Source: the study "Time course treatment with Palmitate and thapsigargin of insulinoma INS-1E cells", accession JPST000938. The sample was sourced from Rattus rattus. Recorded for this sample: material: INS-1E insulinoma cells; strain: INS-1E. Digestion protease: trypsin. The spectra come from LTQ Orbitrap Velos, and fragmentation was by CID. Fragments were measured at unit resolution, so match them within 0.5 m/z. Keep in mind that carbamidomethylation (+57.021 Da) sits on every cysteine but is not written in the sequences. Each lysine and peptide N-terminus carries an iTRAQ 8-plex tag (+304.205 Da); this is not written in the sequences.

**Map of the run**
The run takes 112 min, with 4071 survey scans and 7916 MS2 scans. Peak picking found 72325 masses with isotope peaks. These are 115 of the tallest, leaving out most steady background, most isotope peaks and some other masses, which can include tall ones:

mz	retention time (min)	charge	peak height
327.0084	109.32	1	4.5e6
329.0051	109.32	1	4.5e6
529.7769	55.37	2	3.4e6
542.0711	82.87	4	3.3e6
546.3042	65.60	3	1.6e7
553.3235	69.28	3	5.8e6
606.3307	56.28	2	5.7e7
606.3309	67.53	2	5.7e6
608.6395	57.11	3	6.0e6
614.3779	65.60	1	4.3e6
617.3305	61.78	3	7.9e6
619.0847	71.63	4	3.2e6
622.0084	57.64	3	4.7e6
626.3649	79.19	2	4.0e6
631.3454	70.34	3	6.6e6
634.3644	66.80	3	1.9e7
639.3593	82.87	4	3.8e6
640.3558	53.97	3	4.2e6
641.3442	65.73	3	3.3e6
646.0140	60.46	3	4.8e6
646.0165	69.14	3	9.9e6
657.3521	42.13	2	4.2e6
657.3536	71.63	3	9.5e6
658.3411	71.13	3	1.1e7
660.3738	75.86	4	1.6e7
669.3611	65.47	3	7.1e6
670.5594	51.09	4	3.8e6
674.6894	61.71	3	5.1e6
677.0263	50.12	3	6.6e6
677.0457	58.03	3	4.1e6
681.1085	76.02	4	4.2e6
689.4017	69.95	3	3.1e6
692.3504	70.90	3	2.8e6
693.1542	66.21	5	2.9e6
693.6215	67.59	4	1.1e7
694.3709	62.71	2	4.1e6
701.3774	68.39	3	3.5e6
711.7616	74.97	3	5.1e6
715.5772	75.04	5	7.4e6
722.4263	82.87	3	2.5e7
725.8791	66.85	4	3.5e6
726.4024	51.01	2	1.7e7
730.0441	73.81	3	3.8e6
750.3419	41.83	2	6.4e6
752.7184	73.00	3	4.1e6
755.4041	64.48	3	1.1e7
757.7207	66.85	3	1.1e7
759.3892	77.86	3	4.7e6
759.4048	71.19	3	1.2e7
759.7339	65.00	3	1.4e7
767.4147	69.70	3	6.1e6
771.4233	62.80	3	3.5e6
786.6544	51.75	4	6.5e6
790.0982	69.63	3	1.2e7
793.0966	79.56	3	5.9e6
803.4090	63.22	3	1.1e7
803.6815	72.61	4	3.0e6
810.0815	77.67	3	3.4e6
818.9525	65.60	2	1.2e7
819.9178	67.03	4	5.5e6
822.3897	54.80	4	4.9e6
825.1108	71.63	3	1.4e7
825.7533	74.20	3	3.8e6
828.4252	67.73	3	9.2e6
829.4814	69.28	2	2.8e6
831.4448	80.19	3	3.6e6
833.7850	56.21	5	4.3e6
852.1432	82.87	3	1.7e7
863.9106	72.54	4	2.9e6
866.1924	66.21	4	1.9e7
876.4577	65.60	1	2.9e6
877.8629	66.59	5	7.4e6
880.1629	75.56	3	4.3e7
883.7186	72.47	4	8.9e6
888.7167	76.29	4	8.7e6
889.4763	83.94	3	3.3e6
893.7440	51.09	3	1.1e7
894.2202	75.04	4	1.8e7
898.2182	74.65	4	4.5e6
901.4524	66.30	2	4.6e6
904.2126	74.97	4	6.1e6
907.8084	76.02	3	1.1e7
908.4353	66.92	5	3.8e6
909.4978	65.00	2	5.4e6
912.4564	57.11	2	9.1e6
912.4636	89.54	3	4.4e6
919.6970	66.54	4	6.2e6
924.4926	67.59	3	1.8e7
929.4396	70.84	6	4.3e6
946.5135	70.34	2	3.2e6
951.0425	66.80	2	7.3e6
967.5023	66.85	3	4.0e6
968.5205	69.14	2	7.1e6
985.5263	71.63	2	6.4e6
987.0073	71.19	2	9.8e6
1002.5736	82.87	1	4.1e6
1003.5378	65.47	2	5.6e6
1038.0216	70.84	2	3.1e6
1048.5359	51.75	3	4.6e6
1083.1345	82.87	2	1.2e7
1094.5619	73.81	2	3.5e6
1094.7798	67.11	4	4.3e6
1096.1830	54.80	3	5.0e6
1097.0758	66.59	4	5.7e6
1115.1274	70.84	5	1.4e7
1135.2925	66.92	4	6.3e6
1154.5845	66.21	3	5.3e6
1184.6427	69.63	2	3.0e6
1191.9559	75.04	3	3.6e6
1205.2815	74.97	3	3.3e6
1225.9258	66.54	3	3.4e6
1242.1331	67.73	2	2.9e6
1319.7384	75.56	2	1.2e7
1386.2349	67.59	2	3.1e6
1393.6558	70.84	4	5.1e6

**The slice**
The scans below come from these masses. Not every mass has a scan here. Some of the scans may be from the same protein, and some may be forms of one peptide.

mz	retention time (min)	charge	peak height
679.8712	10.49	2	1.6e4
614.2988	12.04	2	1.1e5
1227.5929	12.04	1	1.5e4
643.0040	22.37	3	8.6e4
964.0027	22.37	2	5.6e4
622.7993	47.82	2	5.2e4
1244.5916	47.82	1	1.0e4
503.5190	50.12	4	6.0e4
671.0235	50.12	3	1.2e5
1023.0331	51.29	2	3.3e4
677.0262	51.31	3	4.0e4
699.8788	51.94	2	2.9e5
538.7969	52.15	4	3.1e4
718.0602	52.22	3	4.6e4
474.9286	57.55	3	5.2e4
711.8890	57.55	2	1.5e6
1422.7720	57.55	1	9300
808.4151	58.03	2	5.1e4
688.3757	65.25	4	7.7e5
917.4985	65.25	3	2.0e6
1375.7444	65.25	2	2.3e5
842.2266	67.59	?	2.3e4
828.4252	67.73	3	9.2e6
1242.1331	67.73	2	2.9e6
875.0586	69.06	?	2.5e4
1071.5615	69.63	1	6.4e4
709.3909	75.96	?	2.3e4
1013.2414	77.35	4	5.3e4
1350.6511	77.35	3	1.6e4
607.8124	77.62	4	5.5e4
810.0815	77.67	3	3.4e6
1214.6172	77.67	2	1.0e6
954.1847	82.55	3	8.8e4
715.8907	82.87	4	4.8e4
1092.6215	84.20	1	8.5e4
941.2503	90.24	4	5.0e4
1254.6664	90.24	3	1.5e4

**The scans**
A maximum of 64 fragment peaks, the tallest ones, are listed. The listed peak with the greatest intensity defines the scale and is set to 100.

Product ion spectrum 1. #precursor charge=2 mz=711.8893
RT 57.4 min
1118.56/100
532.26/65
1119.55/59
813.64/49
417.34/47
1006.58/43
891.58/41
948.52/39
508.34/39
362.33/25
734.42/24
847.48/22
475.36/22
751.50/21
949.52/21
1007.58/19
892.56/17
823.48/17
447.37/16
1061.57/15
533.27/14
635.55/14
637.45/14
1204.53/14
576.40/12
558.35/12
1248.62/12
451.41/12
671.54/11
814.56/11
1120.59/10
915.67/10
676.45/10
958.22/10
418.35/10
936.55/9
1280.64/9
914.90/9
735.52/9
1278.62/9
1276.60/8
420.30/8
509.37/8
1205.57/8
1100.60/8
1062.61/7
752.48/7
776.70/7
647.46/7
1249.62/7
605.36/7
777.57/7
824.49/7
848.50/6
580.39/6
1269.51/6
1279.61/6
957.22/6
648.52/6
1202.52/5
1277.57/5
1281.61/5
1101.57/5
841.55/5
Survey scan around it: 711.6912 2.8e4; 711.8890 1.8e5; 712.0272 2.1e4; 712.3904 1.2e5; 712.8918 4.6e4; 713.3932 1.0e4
Putative peptide: GLTLSDDLER
Estimated probability: 0.99
From: Eukaryotic translation initiation factor 5 (Eif5, Q07205, Rattus norvegicus)
Peak annotations: 362.33 = b1, 417.34 = y3, 418.35 = y3 M+1, 447.37 = a2, 475.36 = b2, 532.26 = y4, 533.27 = y4 M+1, 558.35 = b3-H2O, 576.40 = b3, 647.46 = y5, 671.54 = b4-H2O, 734.42 = y6, 735.52 = y6 M+1, 776.70 = b5, 847.48 = y7, 848.50 = y7 M+1, 891.58 = b6, 892.56 = b6 M+1, 948.52 = y8, 949.52 = y8 M+1, 1006.58 = b7, 1007.58 = b7 M+1, 1061.57 = y9, 1062.61 = y9 M+1, 1248.62 = b9, 1249.62 = b9 M+1

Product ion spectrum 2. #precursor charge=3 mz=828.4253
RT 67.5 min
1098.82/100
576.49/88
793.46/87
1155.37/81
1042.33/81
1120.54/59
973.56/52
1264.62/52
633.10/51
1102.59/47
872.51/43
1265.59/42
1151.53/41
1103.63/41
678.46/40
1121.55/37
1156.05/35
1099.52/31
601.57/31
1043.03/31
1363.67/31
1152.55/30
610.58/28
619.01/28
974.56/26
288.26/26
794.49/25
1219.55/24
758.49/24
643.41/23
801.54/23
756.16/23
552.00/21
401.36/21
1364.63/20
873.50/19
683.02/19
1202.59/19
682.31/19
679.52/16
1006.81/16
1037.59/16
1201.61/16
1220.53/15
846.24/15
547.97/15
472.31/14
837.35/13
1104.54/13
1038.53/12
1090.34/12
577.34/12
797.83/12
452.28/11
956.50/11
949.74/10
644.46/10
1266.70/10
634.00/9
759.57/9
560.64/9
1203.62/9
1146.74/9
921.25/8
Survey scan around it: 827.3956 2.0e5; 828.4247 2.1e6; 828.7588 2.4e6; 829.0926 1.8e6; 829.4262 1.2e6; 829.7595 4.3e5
Putative peptide: M[Dioxidation]LLDPMGGIVM[Oxidation]TNDGNAILR
Estimated probability: 0.45
Not ruled out: MLLDPM[Dioxidation]GGIVM[Oxidation]TNDGNAILR, probability 0.40; something else, probability 0.15
From: T-complex protein 1 subunit gamma (Cct3, Q6P502, Rattus norvegicus)
Peak annotations for the leading candidate: 288.26 = y2, 401.36 = y3, 472.31 = y4, 547.97 = b7++, 560.64 = y10++, 610.58 = y11++, 643.41 = y6, 644.46 = y6 M+1, 682.31 = b10++, 756.16 = b11++, 758.49 = y7, 759.57 = y7 M+1, 872.51 = y8, 873.50 = y8 M+1, 921.25 = b14++, 949.74 = b15++, 956.50 = y9-NH3, 973.56 = y9, 974.56 = y9 M+1, 1006.81 = b16++, 1037.59 = b6, 1038.53 = b6 M+1, 1042.33 = b17++, 1098.82 = b18++, 1120.54 = y10, 1121.55 = y10 M+1, 1151.53 = b8, 1152.55 = b8 M+1, 1155.37 = b19++, 1201.61 = y11-H2O, 1202.59 = y11-NH3, 1203.62 = y11-NH3 M+1, 1219.55 = y11, 1220.53 = y11 M+1, 1264.62 = b9, 1265.59 = b9 M+1, 1363.67 = b10, 1364.63 = b10 M+1

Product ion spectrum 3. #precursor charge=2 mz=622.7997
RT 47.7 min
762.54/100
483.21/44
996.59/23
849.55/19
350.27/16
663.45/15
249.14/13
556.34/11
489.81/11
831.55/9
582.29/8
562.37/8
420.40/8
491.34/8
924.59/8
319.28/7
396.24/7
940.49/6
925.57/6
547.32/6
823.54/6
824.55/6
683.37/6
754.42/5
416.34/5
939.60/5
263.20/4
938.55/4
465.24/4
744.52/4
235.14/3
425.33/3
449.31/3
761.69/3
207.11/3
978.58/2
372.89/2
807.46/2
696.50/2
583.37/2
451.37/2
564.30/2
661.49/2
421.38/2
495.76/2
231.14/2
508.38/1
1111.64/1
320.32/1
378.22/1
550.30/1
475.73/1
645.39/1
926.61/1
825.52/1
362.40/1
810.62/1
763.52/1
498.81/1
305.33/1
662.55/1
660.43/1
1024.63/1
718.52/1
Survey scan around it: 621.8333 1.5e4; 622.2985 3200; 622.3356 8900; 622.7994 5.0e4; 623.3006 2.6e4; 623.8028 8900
Putative peptide: GEATVSFDD
Estimated probability: 0.99
From: TATA-box binding protein associated factor 15 (Taf15, B2RYG5, Rattus norvegicus)
Peak annotations: 249.14 = y2, 396.24 = y3, 465.24 = y4-H2O, 483.21 = y4, 491.34 = b2, 562.37 = b3, 582.29 = y5, 583.37 = y5 M+1, 663.45 = b4, 683.37 = y6, 744.52 = b5-H2O, 754.42 = y7, 762.54 = b5, 763.52 = b5 M+1, 831.55 = b6-H2O, 849.55 = b6, 978.58 = b7-H2O, 996.59 = b7, 1111.64 = b8

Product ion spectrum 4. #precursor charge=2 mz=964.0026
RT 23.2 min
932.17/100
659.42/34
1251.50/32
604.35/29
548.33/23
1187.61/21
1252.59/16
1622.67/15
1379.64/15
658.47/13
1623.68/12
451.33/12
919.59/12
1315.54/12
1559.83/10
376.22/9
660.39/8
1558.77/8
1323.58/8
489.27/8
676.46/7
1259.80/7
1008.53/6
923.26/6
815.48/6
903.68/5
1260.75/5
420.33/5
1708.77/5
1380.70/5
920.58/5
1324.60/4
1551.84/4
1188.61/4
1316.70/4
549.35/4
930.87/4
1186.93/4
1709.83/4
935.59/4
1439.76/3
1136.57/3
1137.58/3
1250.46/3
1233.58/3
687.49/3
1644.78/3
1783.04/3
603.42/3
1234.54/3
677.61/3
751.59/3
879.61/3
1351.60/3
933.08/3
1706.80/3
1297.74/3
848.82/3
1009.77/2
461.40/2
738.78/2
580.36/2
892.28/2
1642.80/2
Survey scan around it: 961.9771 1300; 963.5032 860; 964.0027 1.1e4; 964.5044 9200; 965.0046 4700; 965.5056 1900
Putative peptide: ALDM[Oxidation]QEGADQPK
Estimated probability: 0.99
From: 6-phosphofructo-2-kinase/fructose-2,6-bisphosphatase 2 (Pfkfb2, Q9JJH5, Rattus norvegicus)
Peak annotations: 376.22 = b1, 451.33 = y1, 461.40 = a2, 489.27 = b2, 548.33 = y2, 549.35 = y2 M+1, 604.35 = b3, 658.47 = y3-H2O, 659.42 = y3-NH3, 660.39 = y3-NH3 M+1, 676.46 = y3, 677.61 = y3 M+1, 919.59 = y6, 920.58 = y6 M+1, 1008.53 = b6, 1136.57 = b8, 1233.58 = b9-H2O, 1251.50 = b9, 1252.59 = b9 M+1, 1323.58 = y9, 1324.60 = y9 M+1, 1351.60 = a10, 1379.64 = b10, 1380.70 = b10 M+1, 1551.84 = y11

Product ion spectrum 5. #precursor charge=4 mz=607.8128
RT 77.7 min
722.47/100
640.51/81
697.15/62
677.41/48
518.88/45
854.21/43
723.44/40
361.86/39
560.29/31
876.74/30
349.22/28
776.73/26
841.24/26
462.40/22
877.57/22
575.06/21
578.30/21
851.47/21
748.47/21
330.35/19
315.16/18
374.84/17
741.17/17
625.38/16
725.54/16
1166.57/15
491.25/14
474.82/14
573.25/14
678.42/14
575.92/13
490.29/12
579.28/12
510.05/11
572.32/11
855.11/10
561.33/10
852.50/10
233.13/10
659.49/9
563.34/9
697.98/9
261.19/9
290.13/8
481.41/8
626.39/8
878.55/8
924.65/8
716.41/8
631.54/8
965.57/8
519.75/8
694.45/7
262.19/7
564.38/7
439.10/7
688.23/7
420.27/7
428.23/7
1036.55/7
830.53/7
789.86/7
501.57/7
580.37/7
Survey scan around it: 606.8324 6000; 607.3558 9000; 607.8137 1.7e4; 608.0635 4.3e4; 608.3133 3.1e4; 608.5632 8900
Putative peptide: DASVAEAW[Dioxidation]LLGQEPYLSSR
Estimated probability: 0.90
From: Spectrin beta chain (Sptbn1, A6JQC5, Rattus norvegicus)
Peak annotations: 349.22 = y3, 361.86 = y6++, 420.27 = b1, 462.40 = y4, 490.29 = y8++, 491.25 = b2, 518.88 = y9++, 560.29 = b3-H2O, 561.33 = b3-H2O M+1, 578.30 = b3, 625.38 = y5, 626.39 = y5 M+1, 631.54 = b9-H2O++, 640.51 = b9++, 659.49 = b4-H2O, 677.41 = b4, 678.42 = b4 M+1, 697.15 = b10++, 716.41 = b11-H2O++, 722.47 = y6, 723.44 = y6 M+1, 725.54 = b11++, 741.17 = y12++, 748.47 = b5, 776.73 = y13++, 841.24 = y14++, 851.47 = y7, 852.50 = y7 M+1, 854.21 = b13++, 876.74 = y15++, 1036.55 = y9, 1166.57 = b8

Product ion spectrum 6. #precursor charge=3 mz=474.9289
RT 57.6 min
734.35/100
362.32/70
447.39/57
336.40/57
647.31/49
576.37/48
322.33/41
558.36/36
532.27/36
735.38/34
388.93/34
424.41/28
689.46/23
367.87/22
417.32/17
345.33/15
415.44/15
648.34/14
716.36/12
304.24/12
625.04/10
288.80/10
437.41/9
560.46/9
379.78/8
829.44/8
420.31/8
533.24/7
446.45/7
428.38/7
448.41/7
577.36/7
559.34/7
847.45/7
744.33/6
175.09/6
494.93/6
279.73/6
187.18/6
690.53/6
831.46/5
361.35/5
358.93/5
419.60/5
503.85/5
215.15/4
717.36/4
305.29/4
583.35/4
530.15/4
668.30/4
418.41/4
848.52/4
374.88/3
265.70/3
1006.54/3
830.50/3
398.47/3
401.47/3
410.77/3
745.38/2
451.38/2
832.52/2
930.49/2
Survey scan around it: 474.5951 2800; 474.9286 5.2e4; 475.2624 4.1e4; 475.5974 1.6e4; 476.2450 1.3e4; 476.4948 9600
Same neutral mass as scan 1, at another charge and at about the same time. The peaks in common include that scan's b1, b3, b7, y3, y4, y5, y6 and y7.
Putative peptide: GLTLSDDLER
Estimated probability: 0.99
From: Eukaryotic translation initiation factor 5 (Eif5, Q07205, Rattus norvegicus)
Peak annotations: 175.09 = y1, 288.80 = b3++, 304.24 = y2, 345.33 = b4++, 362.32 = b1, 367.87 = y6++, 379.78 = b5-H2O++, 388.93 = b5++, 415.44 = y7-H2O++, 417.32 = y3, 418.41 = y3 M+1, 424.41 = y7++, 437.41 = b6-H2O++, 446.45 = b6++, 447.39 = a2, 503.85 = b7++, 532.27 = y4, 533.24 = y4 M+1, 558.36 = b3-H2O, 559.34 = b3-H2O M+1, 560.46 = b8++, 576.37 = b3, 577.36 = b3 M+1, 625.04 = b9++, 647.31 = y5, 648.34 = y5 M+1, 689.46 = b4, 690.53 = b4 M+1, 716.36 = y6-H2O, 734.35 = y6, 735.38 = y6 M+1, 829.44 = y7-H2O, 830.50 = y7-H2O M+1, 847.45 = y7, 848.52 = y7 M+1, 930.49 = y8-H2O, 1006.54 = b7

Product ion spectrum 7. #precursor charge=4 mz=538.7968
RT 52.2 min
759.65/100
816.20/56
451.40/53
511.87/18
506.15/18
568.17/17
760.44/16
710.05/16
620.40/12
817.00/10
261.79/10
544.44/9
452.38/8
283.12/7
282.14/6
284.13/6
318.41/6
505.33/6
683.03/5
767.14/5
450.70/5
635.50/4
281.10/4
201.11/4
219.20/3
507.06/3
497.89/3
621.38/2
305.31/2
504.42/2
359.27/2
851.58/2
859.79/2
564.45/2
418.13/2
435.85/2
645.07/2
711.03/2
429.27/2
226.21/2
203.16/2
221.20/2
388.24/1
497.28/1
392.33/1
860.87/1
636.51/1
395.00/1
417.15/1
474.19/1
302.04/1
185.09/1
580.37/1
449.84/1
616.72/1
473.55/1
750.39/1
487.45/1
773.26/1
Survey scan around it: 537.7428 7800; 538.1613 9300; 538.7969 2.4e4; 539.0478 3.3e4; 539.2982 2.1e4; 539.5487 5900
Putative peptide: SLDPADERDDVLAK
Estimated probability: 0.99
From: GATA zinc finger domain containing 2B (Gatad2b, A0A0G2JZR6, Rattus norvegicus)
Peak annotations: 261.79 = y2++, 318.41 = y3++, 451.40 = y1, 452.38 = y1 M+1, 504.42 = y2-H2O, 511.87 = y11+++, 620.40 = b3, 621.38 = b3 M+1, 635.50 = y3, 636.51 = y3 M+1, 683.03 = y9++, 710.05 = b10++, 759.65 = b11++, 767.14 = y11++, 816.20 = b12++, 851.58 = b13++

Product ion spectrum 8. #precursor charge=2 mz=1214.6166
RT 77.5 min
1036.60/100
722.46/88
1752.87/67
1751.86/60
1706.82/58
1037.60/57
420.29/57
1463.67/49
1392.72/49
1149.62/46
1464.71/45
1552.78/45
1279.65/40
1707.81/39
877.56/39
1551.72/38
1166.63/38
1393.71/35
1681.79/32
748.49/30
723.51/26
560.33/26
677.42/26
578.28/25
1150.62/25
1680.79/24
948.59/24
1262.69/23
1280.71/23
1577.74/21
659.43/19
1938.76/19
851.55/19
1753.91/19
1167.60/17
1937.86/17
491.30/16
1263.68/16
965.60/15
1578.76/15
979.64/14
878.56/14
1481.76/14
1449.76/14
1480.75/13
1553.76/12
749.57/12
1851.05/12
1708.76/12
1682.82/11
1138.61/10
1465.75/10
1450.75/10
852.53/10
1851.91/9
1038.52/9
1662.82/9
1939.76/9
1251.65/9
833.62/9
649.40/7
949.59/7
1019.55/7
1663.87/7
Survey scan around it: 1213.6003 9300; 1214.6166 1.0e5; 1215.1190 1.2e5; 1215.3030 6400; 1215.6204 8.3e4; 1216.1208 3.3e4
The same neutral mass as scan 5, in a different charge state and at about the same time. The peaks in common include that scan's b2, b3, b4, b5, b8, y6, y7 and y9.
Putative peptide: DASVAEAW[Dioxidation]LLGQEPYLSSR
Estimated probability: 0.90
From: Spectrin beta chain (Sptbn1, A6JQC5, Rattus norvegicus)
Peak annotations: 420.29 = b1, 491.30 = b2, 560.33 = b3-H2O, 578.28 = b3, 649.40 = a4, 659.43 = b4-H2O, 677.42 = b4, 722.46 = y6, 723.51 = y6 M+1, 748.49 = b5, 749.57 = b5 M+1, 851.55 = y7, 852.53 = y7 M+1, 877.56 = b6, 878.56 = b6 M+1, 948.59 = b7, 949.59 = b7 M+1, 979.64 = y8, 1019.55 = y9-NH3, 1036.60 = y9, 1037.60 = y9 M+1, 1138.61 = a8, 1149.62 = y10, 1150.62 = y10 M+1, 1166.63 = b8, 1167.60 = b8 M+1, 1251.65 = a9, 1262.69 = y11, 1263.68 = y11 M+1, 1279.65 = b9, 1280.71 = b9 M+1, 1392.72 = b10, 1393.71 = b10 M+1, 1449.76 = b11, 1450.75 = b11 M+1, 1480.75 = y12, 1481.76 = y12 M+1, 1551.72 = y13, 1552.78 = y13 M+1, 1577.74 = b12, 1578.76 = b12 M+1, 1662.82 = y14-H2O, 1680.79 = y14, 1706.82 = b13, 1707.81 = b13 M+1, 1751.86 = y15, 1752.87 = y15 M+1, 1851.05 = y16, 1851.91 = y16 M+1, 1937.86 = y17, 1938.76 = y17 M+1

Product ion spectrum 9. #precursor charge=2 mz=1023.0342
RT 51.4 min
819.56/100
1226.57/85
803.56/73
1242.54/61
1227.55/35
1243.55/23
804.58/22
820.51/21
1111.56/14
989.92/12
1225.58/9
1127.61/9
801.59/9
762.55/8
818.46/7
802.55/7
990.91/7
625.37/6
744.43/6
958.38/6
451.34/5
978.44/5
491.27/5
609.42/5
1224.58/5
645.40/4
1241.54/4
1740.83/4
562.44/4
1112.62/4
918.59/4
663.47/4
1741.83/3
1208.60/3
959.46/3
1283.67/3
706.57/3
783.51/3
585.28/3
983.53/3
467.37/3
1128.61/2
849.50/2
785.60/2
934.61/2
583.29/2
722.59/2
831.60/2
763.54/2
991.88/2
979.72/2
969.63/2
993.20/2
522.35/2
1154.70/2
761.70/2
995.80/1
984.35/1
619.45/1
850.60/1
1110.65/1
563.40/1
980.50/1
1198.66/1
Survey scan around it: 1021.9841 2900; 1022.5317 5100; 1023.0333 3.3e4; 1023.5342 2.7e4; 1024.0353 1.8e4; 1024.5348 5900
Putative peptide: GEATVSFDDP[Oxidation]PSAK
Estimated probability: 0.35
Not ruled out: GEATVSFDDPP[Oxidation]SAK, probability 0.35; something else, probability 0.30
From: TATA-box binding protein associated factor 15 (Taf15, B2RYG5, Rattus norvegicus), if the peptide is right
Peak annotations for the leading candidate: 451.34 = y1, 491.27 = b2, 522.35 = y2, 562.44 = b3, 563.40 = b3 M+1, 609.42 = y3, 645.40 = b4-H2O, 663.47 = b4, 706.57 = y4, 744.43 = b5-H2O, 762.55 = b5, 763.54 = b5 M+1, 801.59 = y5-H2O, 819.56 = y5, 820.51 = y5 M+1, 849.50 = b6, 850.60 = b6 M+1, 934.61 = y6, 978.44 = b7-H2O, 1111.56 = b8, 1112.62 = b8 M+1, 1208.60 = b9-H2O, 1226.57 = b9, 1227.55 = b9 M+1, 1283.67 = y9

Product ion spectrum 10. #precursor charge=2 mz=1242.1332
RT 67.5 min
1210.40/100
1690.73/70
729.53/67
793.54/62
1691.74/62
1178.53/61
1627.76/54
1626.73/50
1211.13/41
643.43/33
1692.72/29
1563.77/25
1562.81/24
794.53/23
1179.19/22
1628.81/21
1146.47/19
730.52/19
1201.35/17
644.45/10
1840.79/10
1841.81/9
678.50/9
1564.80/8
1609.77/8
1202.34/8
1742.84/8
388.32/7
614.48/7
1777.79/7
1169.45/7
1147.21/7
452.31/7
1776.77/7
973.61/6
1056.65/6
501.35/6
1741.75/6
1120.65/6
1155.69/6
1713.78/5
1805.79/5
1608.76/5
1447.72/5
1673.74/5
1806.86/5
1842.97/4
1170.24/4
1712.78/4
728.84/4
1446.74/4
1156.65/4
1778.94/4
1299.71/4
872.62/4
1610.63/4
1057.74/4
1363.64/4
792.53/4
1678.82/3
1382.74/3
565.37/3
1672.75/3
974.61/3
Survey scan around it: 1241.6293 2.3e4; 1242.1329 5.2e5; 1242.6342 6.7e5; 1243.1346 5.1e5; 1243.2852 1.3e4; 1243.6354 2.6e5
Putative peptide: M[Oxidation]LLDPM[Dioxidation]GGIVMTNDGNAILR
Estimated probability: 0.40
Not ruled out: something else, probability 0.60
From: T-complex protein 1 subunit gamma (Cct3, Q6P502, Rattus norvegicus), if the peptide is right
Peak annotations: 452.31 = b1, 565.37 = b2, 643.43 = y6, 644.45 = y6 M+1, 678.50 = b3, 793.54 = b4, 794.53 = b4 M+1, 973.61 = y9, 974.61 = y9 M+1, 1299.71 = y12-NH3, 1672.75 = y16-H2O, 1673.74 = y16-NH3, 1690.73 = y16, 1691.74 = y16 M+1, 1805.79 = y17, 1806.86 = y17 M+1, 1840.79 = b14, 1841.81 = b14 M+1

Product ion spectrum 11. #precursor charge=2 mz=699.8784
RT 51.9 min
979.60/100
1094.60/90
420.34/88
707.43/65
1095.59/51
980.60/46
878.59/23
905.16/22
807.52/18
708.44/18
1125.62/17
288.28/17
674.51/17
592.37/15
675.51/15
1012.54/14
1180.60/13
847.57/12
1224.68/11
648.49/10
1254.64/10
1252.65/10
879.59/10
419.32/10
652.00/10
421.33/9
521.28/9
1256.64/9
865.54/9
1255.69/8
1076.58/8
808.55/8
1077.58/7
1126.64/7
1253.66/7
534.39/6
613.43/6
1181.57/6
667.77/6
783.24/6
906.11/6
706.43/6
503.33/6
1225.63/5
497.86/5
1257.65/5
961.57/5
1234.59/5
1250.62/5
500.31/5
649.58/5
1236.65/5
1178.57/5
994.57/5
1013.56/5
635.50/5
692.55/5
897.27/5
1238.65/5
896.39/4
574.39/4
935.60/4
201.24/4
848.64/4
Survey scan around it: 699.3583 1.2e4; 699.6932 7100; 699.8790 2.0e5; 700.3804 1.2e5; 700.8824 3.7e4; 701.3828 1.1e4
Putative peptide: DTADGTFLVR
Estimated probability: 0.99
From: Phosphatidylinositol 3-kinase regulatory subunit alpha (Pik3r1, Q63787, Rattus norvegicus)
Peak annotations: 420.34 = b1, 421.33 = b1 M+1, 503.33 = b2-H2O, 521.28 = b2, 534.39 = y4, 574.39 = b3-H2O, 592.37 = b3, 635.50 = y5, 674.51 = y6-H2O, 692.55 = y6, 707.43 = b4, 708.44 = b4 M+1, 807.52 = y7, 808.55 = y7 M+1, 847.57 = b6-H2O, 848.64 = b6-H2O M+1, 865.54 = b6, 878.59 = y8, 879.59 = y8 M+1, 961.57 = y9-H2O, 979.60 = y9, 980.60 = y9 M+1, 994.57 = b7-H2O, 1012.54 = b7, 1013.56 = b7 M+1, 1125.62 = b8, 1126.64 = b8 M+1, 1224.68 = b9, 1225.63 = b9 M+1

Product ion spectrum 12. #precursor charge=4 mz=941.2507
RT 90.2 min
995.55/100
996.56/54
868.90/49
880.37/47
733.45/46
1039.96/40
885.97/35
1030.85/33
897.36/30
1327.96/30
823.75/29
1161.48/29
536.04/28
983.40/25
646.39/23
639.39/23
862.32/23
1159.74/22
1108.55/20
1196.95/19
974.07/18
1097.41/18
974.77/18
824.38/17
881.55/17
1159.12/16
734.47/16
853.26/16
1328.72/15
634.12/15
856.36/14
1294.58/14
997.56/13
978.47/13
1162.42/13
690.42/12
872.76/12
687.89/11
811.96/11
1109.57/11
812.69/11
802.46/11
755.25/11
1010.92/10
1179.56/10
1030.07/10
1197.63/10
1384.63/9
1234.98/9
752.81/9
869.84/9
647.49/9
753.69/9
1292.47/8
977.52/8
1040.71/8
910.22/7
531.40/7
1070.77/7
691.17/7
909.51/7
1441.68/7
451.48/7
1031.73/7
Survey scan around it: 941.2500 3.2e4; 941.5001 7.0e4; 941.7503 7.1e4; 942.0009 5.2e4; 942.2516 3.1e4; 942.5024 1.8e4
Putative peptide: GYKIPVIENLGATLDQFDAIDFSDNEIR
Estimated probability: 0.99
From: Small nuclear ribonucleoprotein polypeptide A' (Snrpa1, A0A8I6AMZ5, Rattus norvegicus)
Peak annotations: 531.40 = y4, 536.04 = b4++, 634.12 = b6++, 646.39 = y5, 647.49 = y5 M+1, 690.42 = b7++, 733.45 = y6, 734.47 = y6 M+1, 755.25 = b8++, 811.96 = b9++, 868.90 = b10++, 880.37 = y7, 881.55 = y7 M+1, 897.36 = b11++, 977.52 = y8-H2O, 978.47 = y8-NH3, 983.40 = b13++, 995.55 = y8, 996.56 = y8 M+1, 1030.85 = b14-H2O++, 1039.96 = b14++, 1070.77 = b4, 1097.41 = b15++, 1108.55 = y9, 1109.57 = y9 M+1, 1161.48 = b16++, 1179.56 = y10, 1234.98 = b17++, 1292.47 = b18++, 1294.58 = y11, 1327.96 = b19++, 1384.63 = b20++, 1441.68 = y12

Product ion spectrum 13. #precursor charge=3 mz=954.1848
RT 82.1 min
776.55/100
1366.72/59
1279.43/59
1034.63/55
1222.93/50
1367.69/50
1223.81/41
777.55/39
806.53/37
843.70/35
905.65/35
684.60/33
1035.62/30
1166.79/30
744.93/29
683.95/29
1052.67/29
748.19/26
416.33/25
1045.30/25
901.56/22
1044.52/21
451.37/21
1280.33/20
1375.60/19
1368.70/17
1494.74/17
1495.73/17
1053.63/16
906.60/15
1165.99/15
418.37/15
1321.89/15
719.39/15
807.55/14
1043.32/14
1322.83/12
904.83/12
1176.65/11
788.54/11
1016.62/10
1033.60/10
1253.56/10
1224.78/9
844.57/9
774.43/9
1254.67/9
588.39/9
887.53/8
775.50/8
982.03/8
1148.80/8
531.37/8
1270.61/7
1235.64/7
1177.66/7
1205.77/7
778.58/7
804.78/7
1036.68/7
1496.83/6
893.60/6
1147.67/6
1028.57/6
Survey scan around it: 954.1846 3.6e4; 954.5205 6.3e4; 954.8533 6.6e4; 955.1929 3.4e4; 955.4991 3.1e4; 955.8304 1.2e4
Putative peptide: DSVTVFVSNLPYSIEEPEVK
Estimated probability: 0.99
From: Spliceosome associated factor 3, U4/U6 recycling protein (Sart3, D3ZAS8, Rattus norvegicus)
Peak annotations: 451.37 = y1, 588.39 = b3-H2O, 683.95 = b10++, 748.19 = y10++, 776.55 = y4, 777.55 = y4 M+1, 788.54 = b5-H2O, 804.78 = y11++, 806.53 = b5, 807.55 = b5 M+1, 887.53 = y5-H2O, 905.65 = y5, 906.60 = y5 M+1, 1016.62 = y6-H2O, 1034.63 = y6, 1035.62 = y6 M+1, 1043.32 = b16++, 1052.67 = b7, 1053.63 = b7 M+1, 1147.67 = y7, 1205.77 = b19++, 1235.64 = b9-H2O, 1366.72 = b10, 1367.69 = b10 M+1, 1494.74 = y10, 1495.73 = y10 M+1

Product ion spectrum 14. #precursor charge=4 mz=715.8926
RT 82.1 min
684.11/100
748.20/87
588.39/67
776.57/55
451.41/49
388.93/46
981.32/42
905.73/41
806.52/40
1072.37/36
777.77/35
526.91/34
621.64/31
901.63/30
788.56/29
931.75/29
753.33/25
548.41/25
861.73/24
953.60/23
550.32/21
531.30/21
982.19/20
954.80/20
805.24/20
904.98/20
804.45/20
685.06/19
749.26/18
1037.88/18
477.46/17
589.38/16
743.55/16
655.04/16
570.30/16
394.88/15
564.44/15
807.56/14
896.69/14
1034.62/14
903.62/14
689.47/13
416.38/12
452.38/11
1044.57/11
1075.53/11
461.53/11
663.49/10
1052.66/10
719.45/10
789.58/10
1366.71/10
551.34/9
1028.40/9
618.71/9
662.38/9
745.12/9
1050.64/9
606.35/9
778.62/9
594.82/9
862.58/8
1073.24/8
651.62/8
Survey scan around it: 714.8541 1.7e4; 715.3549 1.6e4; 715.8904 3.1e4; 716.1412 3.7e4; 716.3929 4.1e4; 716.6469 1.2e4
Same neutral mass as scan 13, at another charge and at about the same time. Shared peaks include that scan's b5, b7, b10++, y1, y4, y6, y10++ and y11++.
Putative peptide: DSVTVFVSNLPYSIEEPEVK
Estimated probability: 0.99
From: Spliceosome associated factor 3, U4/U6 recycling protein (Sart3, D3ZAS8, Rattus norvegicus)
Peak annotations: 388.93 = y4++, 451.41 = y1, 452.38 = y1 M+1, 526.91 = b7++, 550.32 = y2, 551.34 = y2 M+1, 588.39 = b3-H2O, 589.38 = b3-H2O M+1, 606.35 = b3, 684.11 = b10++, 689.47 = b4-H2O, 748.20 = y10++, 776.57 = y4, 777.77 = y4 M+1, 788.56 = b5-H2O, 789.58 = b5-H2O M+1, 804.45 = y11++, 806.52 = b5, 807.56 = b5 M+1, 861.73 = y12++, 904.98 = y13++ or b14-H2O++, 953.60 = b6, 1028.40 = y15++, 1034.62 = y6, 1052.66 = b7

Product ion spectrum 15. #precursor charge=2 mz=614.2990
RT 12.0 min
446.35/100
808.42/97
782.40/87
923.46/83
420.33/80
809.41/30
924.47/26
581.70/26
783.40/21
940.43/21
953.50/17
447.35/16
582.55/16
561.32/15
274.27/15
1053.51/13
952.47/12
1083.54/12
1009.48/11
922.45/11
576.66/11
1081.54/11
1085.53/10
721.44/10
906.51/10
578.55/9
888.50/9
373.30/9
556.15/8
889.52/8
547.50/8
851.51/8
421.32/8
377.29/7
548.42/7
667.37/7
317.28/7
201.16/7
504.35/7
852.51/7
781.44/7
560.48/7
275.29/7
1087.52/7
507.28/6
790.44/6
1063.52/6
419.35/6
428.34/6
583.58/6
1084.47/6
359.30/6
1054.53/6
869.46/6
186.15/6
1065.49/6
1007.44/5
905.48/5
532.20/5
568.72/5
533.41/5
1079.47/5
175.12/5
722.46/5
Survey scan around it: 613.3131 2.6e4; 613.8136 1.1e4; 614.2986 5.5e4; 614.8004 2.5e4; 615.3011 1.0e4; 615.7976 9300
Putative peptide: DSCDSALR
Estimated probability: 0.99
From: F-actin-capping protein subunit alpha-1 (Capza1, B2GUZ5, Rattus norvegicus)
Peak annotations: 175.12 = y1, 359.30 = y3, 420.33 = b1, 421.32 = b1 M+1, 428.34 = y4-H2O, 446.35 = y4, 447.35 = y4 M+1, 507.28 = b2, 561.32 = y5, 667.37 = b3, 721.44 = y6, 722.46 = y6 M+1, 782.40 = b4, 783.40 = b4 M+1, 790.44 = y7-H2O, 808.42 = y7, 809.41 = y7 M+1, 851.51 = b5-H2O, 869.46 = b5, 922.45 = b6-H2O, 940.43 = b6, 1053.51 = b7, 1054.53 = b7 M+1

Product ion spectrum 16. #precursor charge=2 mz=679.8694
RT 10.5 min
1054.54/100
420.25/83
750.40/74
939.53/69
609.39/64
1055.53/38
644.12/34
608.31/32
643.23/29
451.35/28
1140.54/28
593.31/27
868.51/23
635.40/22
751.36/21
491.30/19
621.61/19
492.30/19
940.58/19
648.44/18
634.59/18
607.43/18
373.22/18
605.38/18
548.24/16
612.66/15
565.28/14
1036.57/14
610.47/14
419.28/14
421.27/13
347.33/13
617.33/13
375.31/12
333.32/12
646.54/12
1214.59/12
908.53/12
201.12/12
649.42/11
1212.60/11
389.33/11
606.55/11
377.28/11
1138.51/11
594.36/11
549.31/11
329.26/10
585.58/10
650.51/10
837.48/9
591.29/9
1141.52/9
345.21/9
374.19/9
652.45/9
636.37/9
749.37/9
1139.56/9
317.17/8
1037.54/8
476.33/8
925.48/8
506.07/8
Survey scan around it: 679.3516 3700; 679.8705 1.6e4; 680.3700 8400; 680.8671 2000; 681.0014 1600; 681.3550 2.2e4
Putative peptide: DAGSDSAK
Estimated probability: 0.99
From: Protein disulfide-isomerase (P4hb, P04785, Rattus norvegicus)
Peak annotations: 420.25 = b1, 421.27 = b1 M+1, 451.35 = y1, 491.30 = b2, 548.24 = b3, 609.39 = y3, 610.47 = y3 M+1, 617.33 = b4-H2O, 635.40 = b4, 636.37 = b4 M+1, 750.40 = b5, 751.36 = b5 M+1, 837.48 = b6, 868.51 = y6, 908.53 = b7, 939.53 = y7, 940.58 = y7 M+1

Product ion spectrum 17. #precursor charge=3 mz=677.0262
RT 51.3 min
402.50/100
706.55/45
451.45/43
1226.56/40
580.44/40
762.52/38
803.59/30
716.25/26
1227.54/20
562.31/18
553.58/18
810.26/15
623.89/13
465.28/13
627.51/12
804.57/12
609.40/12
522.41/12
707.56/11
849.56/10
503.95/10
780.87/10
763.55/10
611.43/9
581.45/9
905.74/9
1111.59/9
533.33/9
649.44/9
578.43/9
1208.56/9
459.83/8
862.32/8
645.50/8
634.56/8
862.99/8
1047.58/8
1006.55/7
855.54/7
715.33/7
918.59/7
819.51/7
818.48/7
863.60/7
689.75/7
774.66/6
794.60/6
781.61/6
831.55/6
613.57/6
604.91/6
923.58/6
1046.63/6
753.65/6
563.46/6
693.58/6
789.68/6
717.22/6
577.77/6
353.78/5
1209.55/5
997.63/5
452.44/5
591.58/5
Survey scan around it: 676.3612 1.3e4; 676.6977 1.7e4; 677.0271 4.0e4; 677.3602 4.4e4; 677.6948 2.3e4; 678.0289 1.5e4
Relative to scan 3, the neutral mass is about 784.47 Da heavier. Shared peaks include scan 3's b3, b5, b6 and b8.
Putative peptide: GEATVSFDDPPSAK
Estimated probability: 0.99
From: TATA-box binding protein associated factor 15 (Taf15, B2RYG5, Rattus norvegicus)
Peak annotations: 353.78 = y4++, 402.50 = y5++, 451.45 = y1, 452.44 = y1 M+1, 459.83 = y6++, 522.41 = y2, 562.31 = b3, 563.46 = b3 M+1, 604.91 = b9-H2O++, 609.40 = y3, 634.56 = y9++, 645.50 = b4-H2O, 706.55 = y4, 707.56 = y4 M+1, 762.52 = b5, 763.55 = b5 M+1, 780.87 = b13-H2O++, 803.59 = y5, 804.57 = y5 M+1, 831.55 = b6-H2O, 849.56 = b6, 918.59 = y6, 1111.59 = b8, 1226.56 = b9, 1227.54 = b9 M+1

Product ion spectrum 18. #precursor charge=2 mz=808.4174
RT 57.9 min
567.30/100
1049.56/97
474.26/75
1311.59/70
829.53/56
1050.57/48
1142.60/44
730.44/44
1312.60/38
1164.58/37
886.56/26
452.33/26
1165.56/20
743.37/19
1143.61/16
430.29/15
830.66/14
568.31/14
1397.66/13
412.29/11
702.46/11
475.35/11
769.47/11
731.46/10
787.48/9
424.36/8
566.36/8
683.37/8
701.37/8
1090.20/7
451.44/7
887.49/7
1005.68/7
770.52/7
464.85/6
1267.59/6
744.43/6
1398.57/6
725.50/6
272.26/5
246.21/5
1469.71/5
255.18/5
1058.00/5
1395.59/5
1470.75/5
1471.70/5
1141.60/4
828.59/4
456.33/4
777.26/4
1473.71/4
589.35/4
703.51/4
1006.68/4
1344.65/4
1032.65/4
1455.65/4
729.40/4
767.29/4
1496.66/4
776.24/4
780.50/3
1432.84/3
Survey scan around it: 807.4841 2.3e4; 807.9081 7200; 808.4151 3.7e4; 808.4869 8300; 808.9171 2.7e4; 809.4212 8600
Putative peptide: FDYVPTDTTPR
Estimated probability: 0.99
From: MORC family CW-type zinc finger 2 (Morc2, A0A0G2JWF7, Rattus norvegicus)
Peak annotations: 255.18 = y2-NH3, 272.26 = y2, 424.36 = a1, 452.33 = b1, 456.33 = y4-H2O, 474.26 = y4, 475.35 = y4 M+1, 567.30 = b2, 568.31 = b2 M+1, 589.35 = y5, 702.46 = a3, 730.44 = b3, 731.46 = b3 M+1, 769.47 = y7-H2O, 770.52 = y7-H2O M+1, 787.48 = y7, 829.53 = b4, 830.66 = b4 M+1, 886.56 = y8, 887.49 = y8 M+1, 1049.56 = y9, 1050.57 = y9 M+1, 1142.60 = b7, 1143.61 = b7 M+1, 1164.58 = y10, 1165.56 = y10 M+1, 1344.65 = b9

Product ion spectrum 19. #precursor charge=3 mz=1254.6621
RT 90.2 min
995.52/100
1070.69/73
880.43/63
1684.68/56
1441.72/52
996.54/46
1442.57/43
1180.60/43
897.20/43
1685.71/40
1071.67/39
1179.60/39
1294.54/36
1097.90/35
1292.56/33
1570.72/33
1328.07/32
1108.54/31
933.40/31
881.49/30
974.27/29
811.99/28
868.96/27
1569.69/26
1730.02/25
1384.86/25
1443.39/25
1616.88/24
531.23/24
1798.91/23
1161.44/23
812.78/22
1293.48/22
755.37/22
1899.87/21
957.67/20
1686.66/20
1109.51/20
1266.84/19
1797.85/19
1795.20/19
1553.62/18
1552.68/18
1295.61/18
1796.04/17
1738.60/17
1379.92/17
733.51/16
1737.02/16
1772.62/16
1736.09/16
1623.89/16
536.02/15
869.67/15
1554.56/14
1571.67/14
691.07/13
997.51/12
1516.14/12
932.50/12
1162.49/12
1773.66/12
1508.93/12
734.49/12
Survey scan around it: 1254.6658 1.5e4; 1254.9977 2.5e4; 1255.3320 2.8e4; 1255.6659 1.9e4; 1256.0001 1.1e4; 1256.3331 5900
Same neutral mass as scan 12, in a different charge state and at about the same time. The peaks in common include that scan's y4, y6, y7, y8, y9, y10, y11 and y12.
Putative peptide: GYKIPVIENLGATLDQFDAIDFSDNEIR
Estimated probability: 0.99
From: Small nuclear ribonucleoprotein polypeptide A' (Snrpa1, A0A8I6AMZ5, Rattus norvegicus)
Peak annotations: 531.23 = y4, 536.02 = b4++, 733.51 = y6, 811.99 = b9++, 880.43 = y7, 881.49 = y7 M+1, 897.20 = b11++, 932.50 = b12++, 957.67 = b3, 995.52 = y8, 996.54 = y8 M+1, 1070.69 = b4 or y19++, 1108.54 = y9, 1109.51 = y9 M+1, 1161.44 = b16++, 1179.60 = y10, 1266.84 = b6, 1292.56 = b18++, 1294.54 = y11, 1295.61 = y11 M+1, 1328.07 = b19++, 1379.92 = b7, 1441.72 = y12, 1442.57 = y12 M+1, 1508.93 = b8, 1552.68 = y13-NH3, 1553.62 = y13-NH3 M+1, 1569.69 = y13, 1684.68 = y14, 1685.71 = y14 M+1, 1736.09 = b10, 1737.02 = b10 M+1, 1797.85 = y15, 1798.91 = y15 M+1

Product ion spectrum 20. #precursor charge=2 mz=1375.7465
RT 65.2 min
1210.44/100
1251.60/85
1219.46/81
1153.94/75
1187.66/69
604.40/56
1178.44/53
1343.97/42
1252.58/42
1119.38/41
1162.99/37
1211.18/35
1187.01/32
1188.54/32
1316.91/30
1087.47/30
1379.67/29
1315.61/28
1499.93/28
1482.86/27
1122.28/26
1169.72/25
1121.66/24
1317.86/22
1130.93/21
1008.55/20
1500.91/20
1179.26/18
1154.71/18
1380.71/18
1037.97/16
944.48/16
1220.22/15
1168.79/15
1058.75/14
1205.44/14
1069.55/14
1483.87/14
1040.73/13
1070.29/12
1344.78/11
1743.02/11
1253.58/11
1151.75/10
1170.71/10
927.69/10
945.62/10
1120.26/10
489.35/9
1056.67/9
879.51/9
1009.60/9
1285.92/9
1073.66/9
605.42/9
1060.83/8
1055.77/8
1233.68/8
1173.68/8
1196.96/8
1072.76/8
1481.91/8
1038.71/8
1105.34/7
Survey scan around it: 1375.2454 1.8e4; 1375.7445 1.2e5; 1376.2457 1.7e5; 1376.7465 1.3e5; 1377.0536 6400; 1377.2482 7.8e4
Compared with scan 4, this peptide measures about 823.49 Da heavier. The peaks in common include scan 4's b2, b3, b6, b9 and b10. Moved by the same mass: scan 4's y3 to 1499.93 (y11 here), y6 to 1743.02 (y14 here).
Putative peptide: ALDM[Oxidation]QEGADQPKTQVSIPVV
Estimated probability: 0.99
From: a variant or close relative of 6-phosphofructo-2-kinase/fructose-2,6-bisphosphatase 2 (Pfkfb2, Q9JJH5, Rattus norvegicus)
Peak annotations: 489.35 = b2, 604.40 = b3, 605.42 = b3 M+1, 879.51 = b5, 1008.55 = b6, 1009.60 = b6 M+1, 1119.38 = b15++ or b8-NH3, 1162.99 = b16++, 1219.46 = b17++, 1233.68 = b9-H2O, 1251.60 = b9, 1252.58 = b9 M+1, 1379.67 = b10, 1380.71 = b10 M+1, 1481.91 = y11-H2O, 1482.86 = y11-NH3, 1483.87 = y11-NH3 M+1, 1499.93 = y11, 1500.91 = y11 M+1, 1743.02 = y14

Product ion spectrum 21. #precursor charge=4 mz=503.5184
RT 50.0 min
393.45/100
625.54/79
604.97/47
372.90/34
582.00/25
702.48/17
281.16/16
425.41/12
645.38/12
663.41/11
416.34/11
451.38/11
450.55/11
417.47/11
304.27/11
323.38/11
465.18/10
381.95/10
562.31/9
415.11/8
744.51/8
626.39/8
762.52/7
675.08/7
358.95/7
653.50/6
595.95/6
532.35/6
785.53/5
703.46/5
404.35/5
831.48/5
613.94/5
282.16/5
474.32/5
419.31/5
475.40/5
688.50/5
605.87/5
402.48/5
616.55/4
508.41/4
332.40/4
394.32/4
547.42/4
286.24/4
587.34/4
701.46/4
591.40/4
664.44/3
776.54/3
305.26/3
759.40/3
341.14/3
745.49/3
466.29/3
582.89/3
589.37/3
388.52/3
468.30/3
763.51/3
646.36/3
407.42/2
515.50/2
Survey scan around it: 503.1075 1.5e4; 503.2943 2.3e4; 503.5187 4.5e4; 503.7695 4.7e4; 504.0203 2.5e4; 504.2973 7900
Putative peptide: unassigned

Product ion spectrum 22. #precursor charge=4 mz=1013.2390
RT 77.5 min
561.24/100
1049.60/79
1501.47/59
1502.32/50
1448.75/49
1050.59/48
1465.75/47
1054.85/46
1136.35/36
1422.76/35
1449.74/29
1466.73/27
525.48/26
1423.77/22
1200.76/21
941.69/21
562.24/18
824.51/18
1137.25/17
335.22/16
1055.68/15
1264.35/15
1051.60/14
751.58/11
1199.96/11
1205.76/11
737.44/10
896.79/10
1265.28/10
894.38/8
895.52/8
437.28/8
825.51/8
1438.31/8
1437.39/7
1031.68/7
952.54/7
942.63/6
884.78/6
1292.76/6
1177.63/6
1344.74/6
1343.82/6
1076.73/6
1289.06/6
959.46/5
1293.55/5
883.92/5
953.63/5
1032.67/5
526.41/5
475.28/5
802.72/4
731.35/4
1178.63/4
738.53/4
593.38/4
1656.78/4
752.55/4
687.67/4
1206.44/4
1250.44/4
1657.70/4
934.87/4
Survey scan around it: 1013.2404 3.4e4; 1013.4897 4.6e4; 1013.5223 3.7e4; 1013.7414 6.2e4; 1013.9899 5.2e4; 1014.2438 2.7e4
Putative peptide: FCDVKDETYDLLYQQCDAQPGASGSGVYVR
Estimated probability: 0.99
From: Serine protease 23 (Prss23, Q6AY61, Rattus norvegicus)
Peak annotations: 437.28 = y3, 525.48 = y11++, 593.38 = y5, 687.67 = b6++, 737.44 = y7, 738.53 = y7 M+1, 802.72 = b8++, 824.51 = y8, 825.51 = y8 M+1, 883.92 = b9++, 941.69 = b10++, 952.54 = y10, 953.63 = y10 M+1, 1031.68 = y11-H2O, 1032.67 = y11-H2O M+1, 1049.60 = y11, 1050.59 = y11 M+1, 1054.85 = b12++, 1136.35 = b13++, 1177.63 = y12, 1178.63 = y12 M+1, 1264.35 = b15++, 1437.39 = b18++, 1501.47 = b19++

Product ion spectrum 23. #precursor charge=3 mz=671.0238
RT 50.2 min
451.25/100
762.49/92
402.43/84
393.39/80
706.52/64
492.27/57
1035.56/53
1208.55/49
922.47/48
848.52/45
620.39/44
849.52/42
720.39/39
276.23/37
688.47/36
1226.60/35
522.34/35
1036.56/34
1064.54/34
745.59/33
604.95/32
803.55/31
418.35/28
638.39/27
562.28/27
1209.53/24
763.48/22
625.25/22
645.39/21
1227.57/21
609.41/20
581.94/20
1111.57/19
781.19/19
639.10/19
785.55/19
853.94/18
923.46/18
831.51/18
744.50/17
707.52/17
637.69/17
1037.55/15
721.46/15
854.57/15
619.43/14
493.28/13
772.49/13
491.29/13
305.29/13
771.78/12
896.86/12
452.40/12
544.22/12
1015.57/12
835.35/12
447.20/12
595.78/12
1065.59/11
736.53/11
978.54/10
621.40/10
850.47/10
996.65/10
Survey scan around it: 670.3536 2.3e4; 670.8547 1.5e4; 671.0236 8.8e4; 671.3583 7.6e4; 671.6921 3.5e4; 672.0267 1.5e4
Relative to scan 17, this peptide measures about 18.01 Da lighter. Shared peaks include that scan's b5, b8, y1, y2, y3, y4, y5 and y5++. Shifted by that mass, divided by the ion's charge: that scan's b9 to 1208.55, y9++ to 625.25.
Putative peptide: GEATVSFDD[Dehydrated]PPSAK
Estimated probability: 0.70
Not ruled out: GEATVSFD[Dehydrated]DPPSAK, probability 0.15; something else, probability 0.15
From: TATA-box binding protein associated factor 15 (Taf15, B2RYG5, Rattus norvegicus)
Peak annotations for the leading candidate: 305.29 = y3++, 402.43 = y5++, 451.25 = y1, 452.40 = y1 M+1, 491.29 = b2, 522.34 = y2, 562.28 = b3, 581.94 = y8++, 595.78 = b9-H2O++, 604.95 = b9++, 609.41 = y3, 625.25 = y9++, 645.39 = b4-H2O, 706.52 = y4, 707.52 = y4 M+1, 736.53 = b12-H2O++, 744.50 = b5-H2O, 745.59 = b12++, 762.49 = b5, 763.48 = b5 M+1, 781.19 = b13++, 803.55 = y5, 831.51 = b6-H2O, 978.54 = b7-H2O, 996.65 = b7, 1015.57 = y7, 1111.57 = b8, 1208.55 = b9, 1209.53 = b9 M+1

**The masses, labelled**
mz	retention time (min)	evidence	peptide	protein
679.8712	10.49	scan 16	DAGSDSAK	P4hb
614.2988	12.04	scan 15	DSCDSALR	Capza1
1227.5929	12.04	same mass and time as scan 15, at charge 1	DSCDSALR	Capza1
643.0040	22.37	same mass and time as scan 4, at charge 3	ALDM[Oxidation]QEGADQPK	Pfkfb2
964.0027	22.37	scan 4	ALDM[Oxidation]QEGADQPK	Pfkfb2
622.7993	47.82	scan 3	GEATVSFDD	Taf15
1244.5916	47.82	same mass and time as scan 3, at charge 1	GEATVSFDD	Taf15
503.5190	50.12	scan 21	not assigned	-
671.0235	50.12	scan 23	GEATVSFDD[Dehydrated]PPSAK (site uncertain)	Taf15
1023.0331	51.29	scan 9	GEATVSFDDP[Oxidation]PSAK (only a guess)	Taf15, if the peptide is right
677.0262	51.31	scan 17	GEATVSFDDPPSAK	Taf15
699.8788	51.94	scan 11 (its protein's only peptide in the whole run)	DTADGTFLVR	Pik3r1 (rests on one peptide)
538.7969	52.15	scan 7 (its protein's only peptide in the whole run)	SLDPADERDDVLAK	Gatad2b (rests on one peptide)
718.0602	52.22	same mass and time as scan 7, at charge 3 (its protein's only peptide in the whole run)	SLDPADERDDVLAK	Gatad2b (rests on one peptide)
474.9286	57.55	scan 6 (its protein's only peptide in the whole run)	GLTLSDDLER	Eif5 (rests on one peptide)
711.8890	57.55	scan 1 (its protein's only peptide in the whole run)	GLTLSDDLER	Eif5 (rests on one peptide)
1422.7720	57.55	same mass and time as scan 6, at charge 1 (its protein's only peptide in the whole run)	GLTLSDDLER	Eif5 (rests on one peptide)
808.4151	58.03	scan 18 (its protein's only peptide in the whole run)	FDYVPTDTTPR	Morc2 (rests on one peptide)
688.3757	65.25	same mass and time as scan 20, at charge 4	ALDM[Oxidation]QEGADQPKTQVSIPVV	a variant or close relative of Pfkfb2
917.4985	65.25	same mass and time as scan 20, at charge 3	ALDM[Oxidation]QEGADQPKTQVSIPVV	a variant or close relative of Pfkfb2
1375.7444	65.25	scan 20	ALDM[Oxidation]QEGADQPKTQVSIPVV	a variant or close relative of Pfkfb2
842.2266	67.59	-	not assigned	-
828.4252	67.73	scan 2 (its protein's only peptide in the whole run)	M[Dioxidation]LLDPMGGIVM[Oxidation]TNDGNAILR (site uncertain)	Cct3 (rests on one peptide)
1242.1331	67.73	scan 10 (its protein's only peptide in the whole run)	M[Oxidation]LLDPM[Dioxidation]GGIVMTNDGNAILR (only a guess)	Cct3, if the peptide is right (rests on one peptide)
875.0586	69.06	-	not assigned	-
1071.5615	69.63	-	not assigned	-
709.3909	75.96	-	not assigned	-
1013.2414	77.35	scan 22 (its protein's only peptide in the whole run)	FCDVKDETYDLLYQQCDAQPGASGSGVYVR	Prss23 (rests on one peptide)
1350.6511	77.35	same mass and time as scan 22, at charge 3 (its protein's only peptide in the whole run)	FCDVKDETYDLLYQQCDAQPGASGSGVYVR	Prss23 (rests on one peptide)
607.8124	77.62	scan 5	DASVAEAW[Dioxidation]LLGQEPYLSSR	Sptbn1
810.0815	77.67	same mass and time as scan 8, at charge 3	DASVAEAW[Dioxidation]LLGQEPYLSSR	Sptbn1
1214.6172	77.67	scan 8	DASVAEAW[Dioxidation]LLGQEPYLSSR	Sptbn1
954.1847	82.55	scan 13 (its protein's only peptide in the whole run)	DSVTVFVSNLPYSIEEPEVK	Sart3 (rests on one peptide)
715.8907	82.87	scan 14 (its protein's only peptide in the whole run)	DSVTVFVSNLPYSIEEPEVK	Sart3 (rests on one peptide)
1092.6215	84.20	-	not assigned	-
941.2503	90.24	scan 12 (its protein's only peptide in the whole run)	GYKIPVIENLGATLDQFDAIDFSDNEIR	Snrpa1 (rests on one peptide)
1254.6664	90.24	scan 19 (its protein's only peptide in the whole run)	GYKIPVIENLGATLDQFDAIDFSDNEIR	Snrpa1 (rests on one peptide)

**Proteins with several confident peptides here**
- Scans 3, 17 and 23: 2 peptides of TATA-box binding protein associated factor 15 (Taf15, B2RYG5, Rattus norvegicus). These scans cover residues 282-295 of its 572 residues. Scan 9 may belong here too.
- Scans 4 and 20: 2 peptides of 6-phosphofructo-2-kinase/fructose-2,6-bisphosphatase 2 (Pfkfb2, Q9JJH5, Rattus norvegicus) or of its close relatives.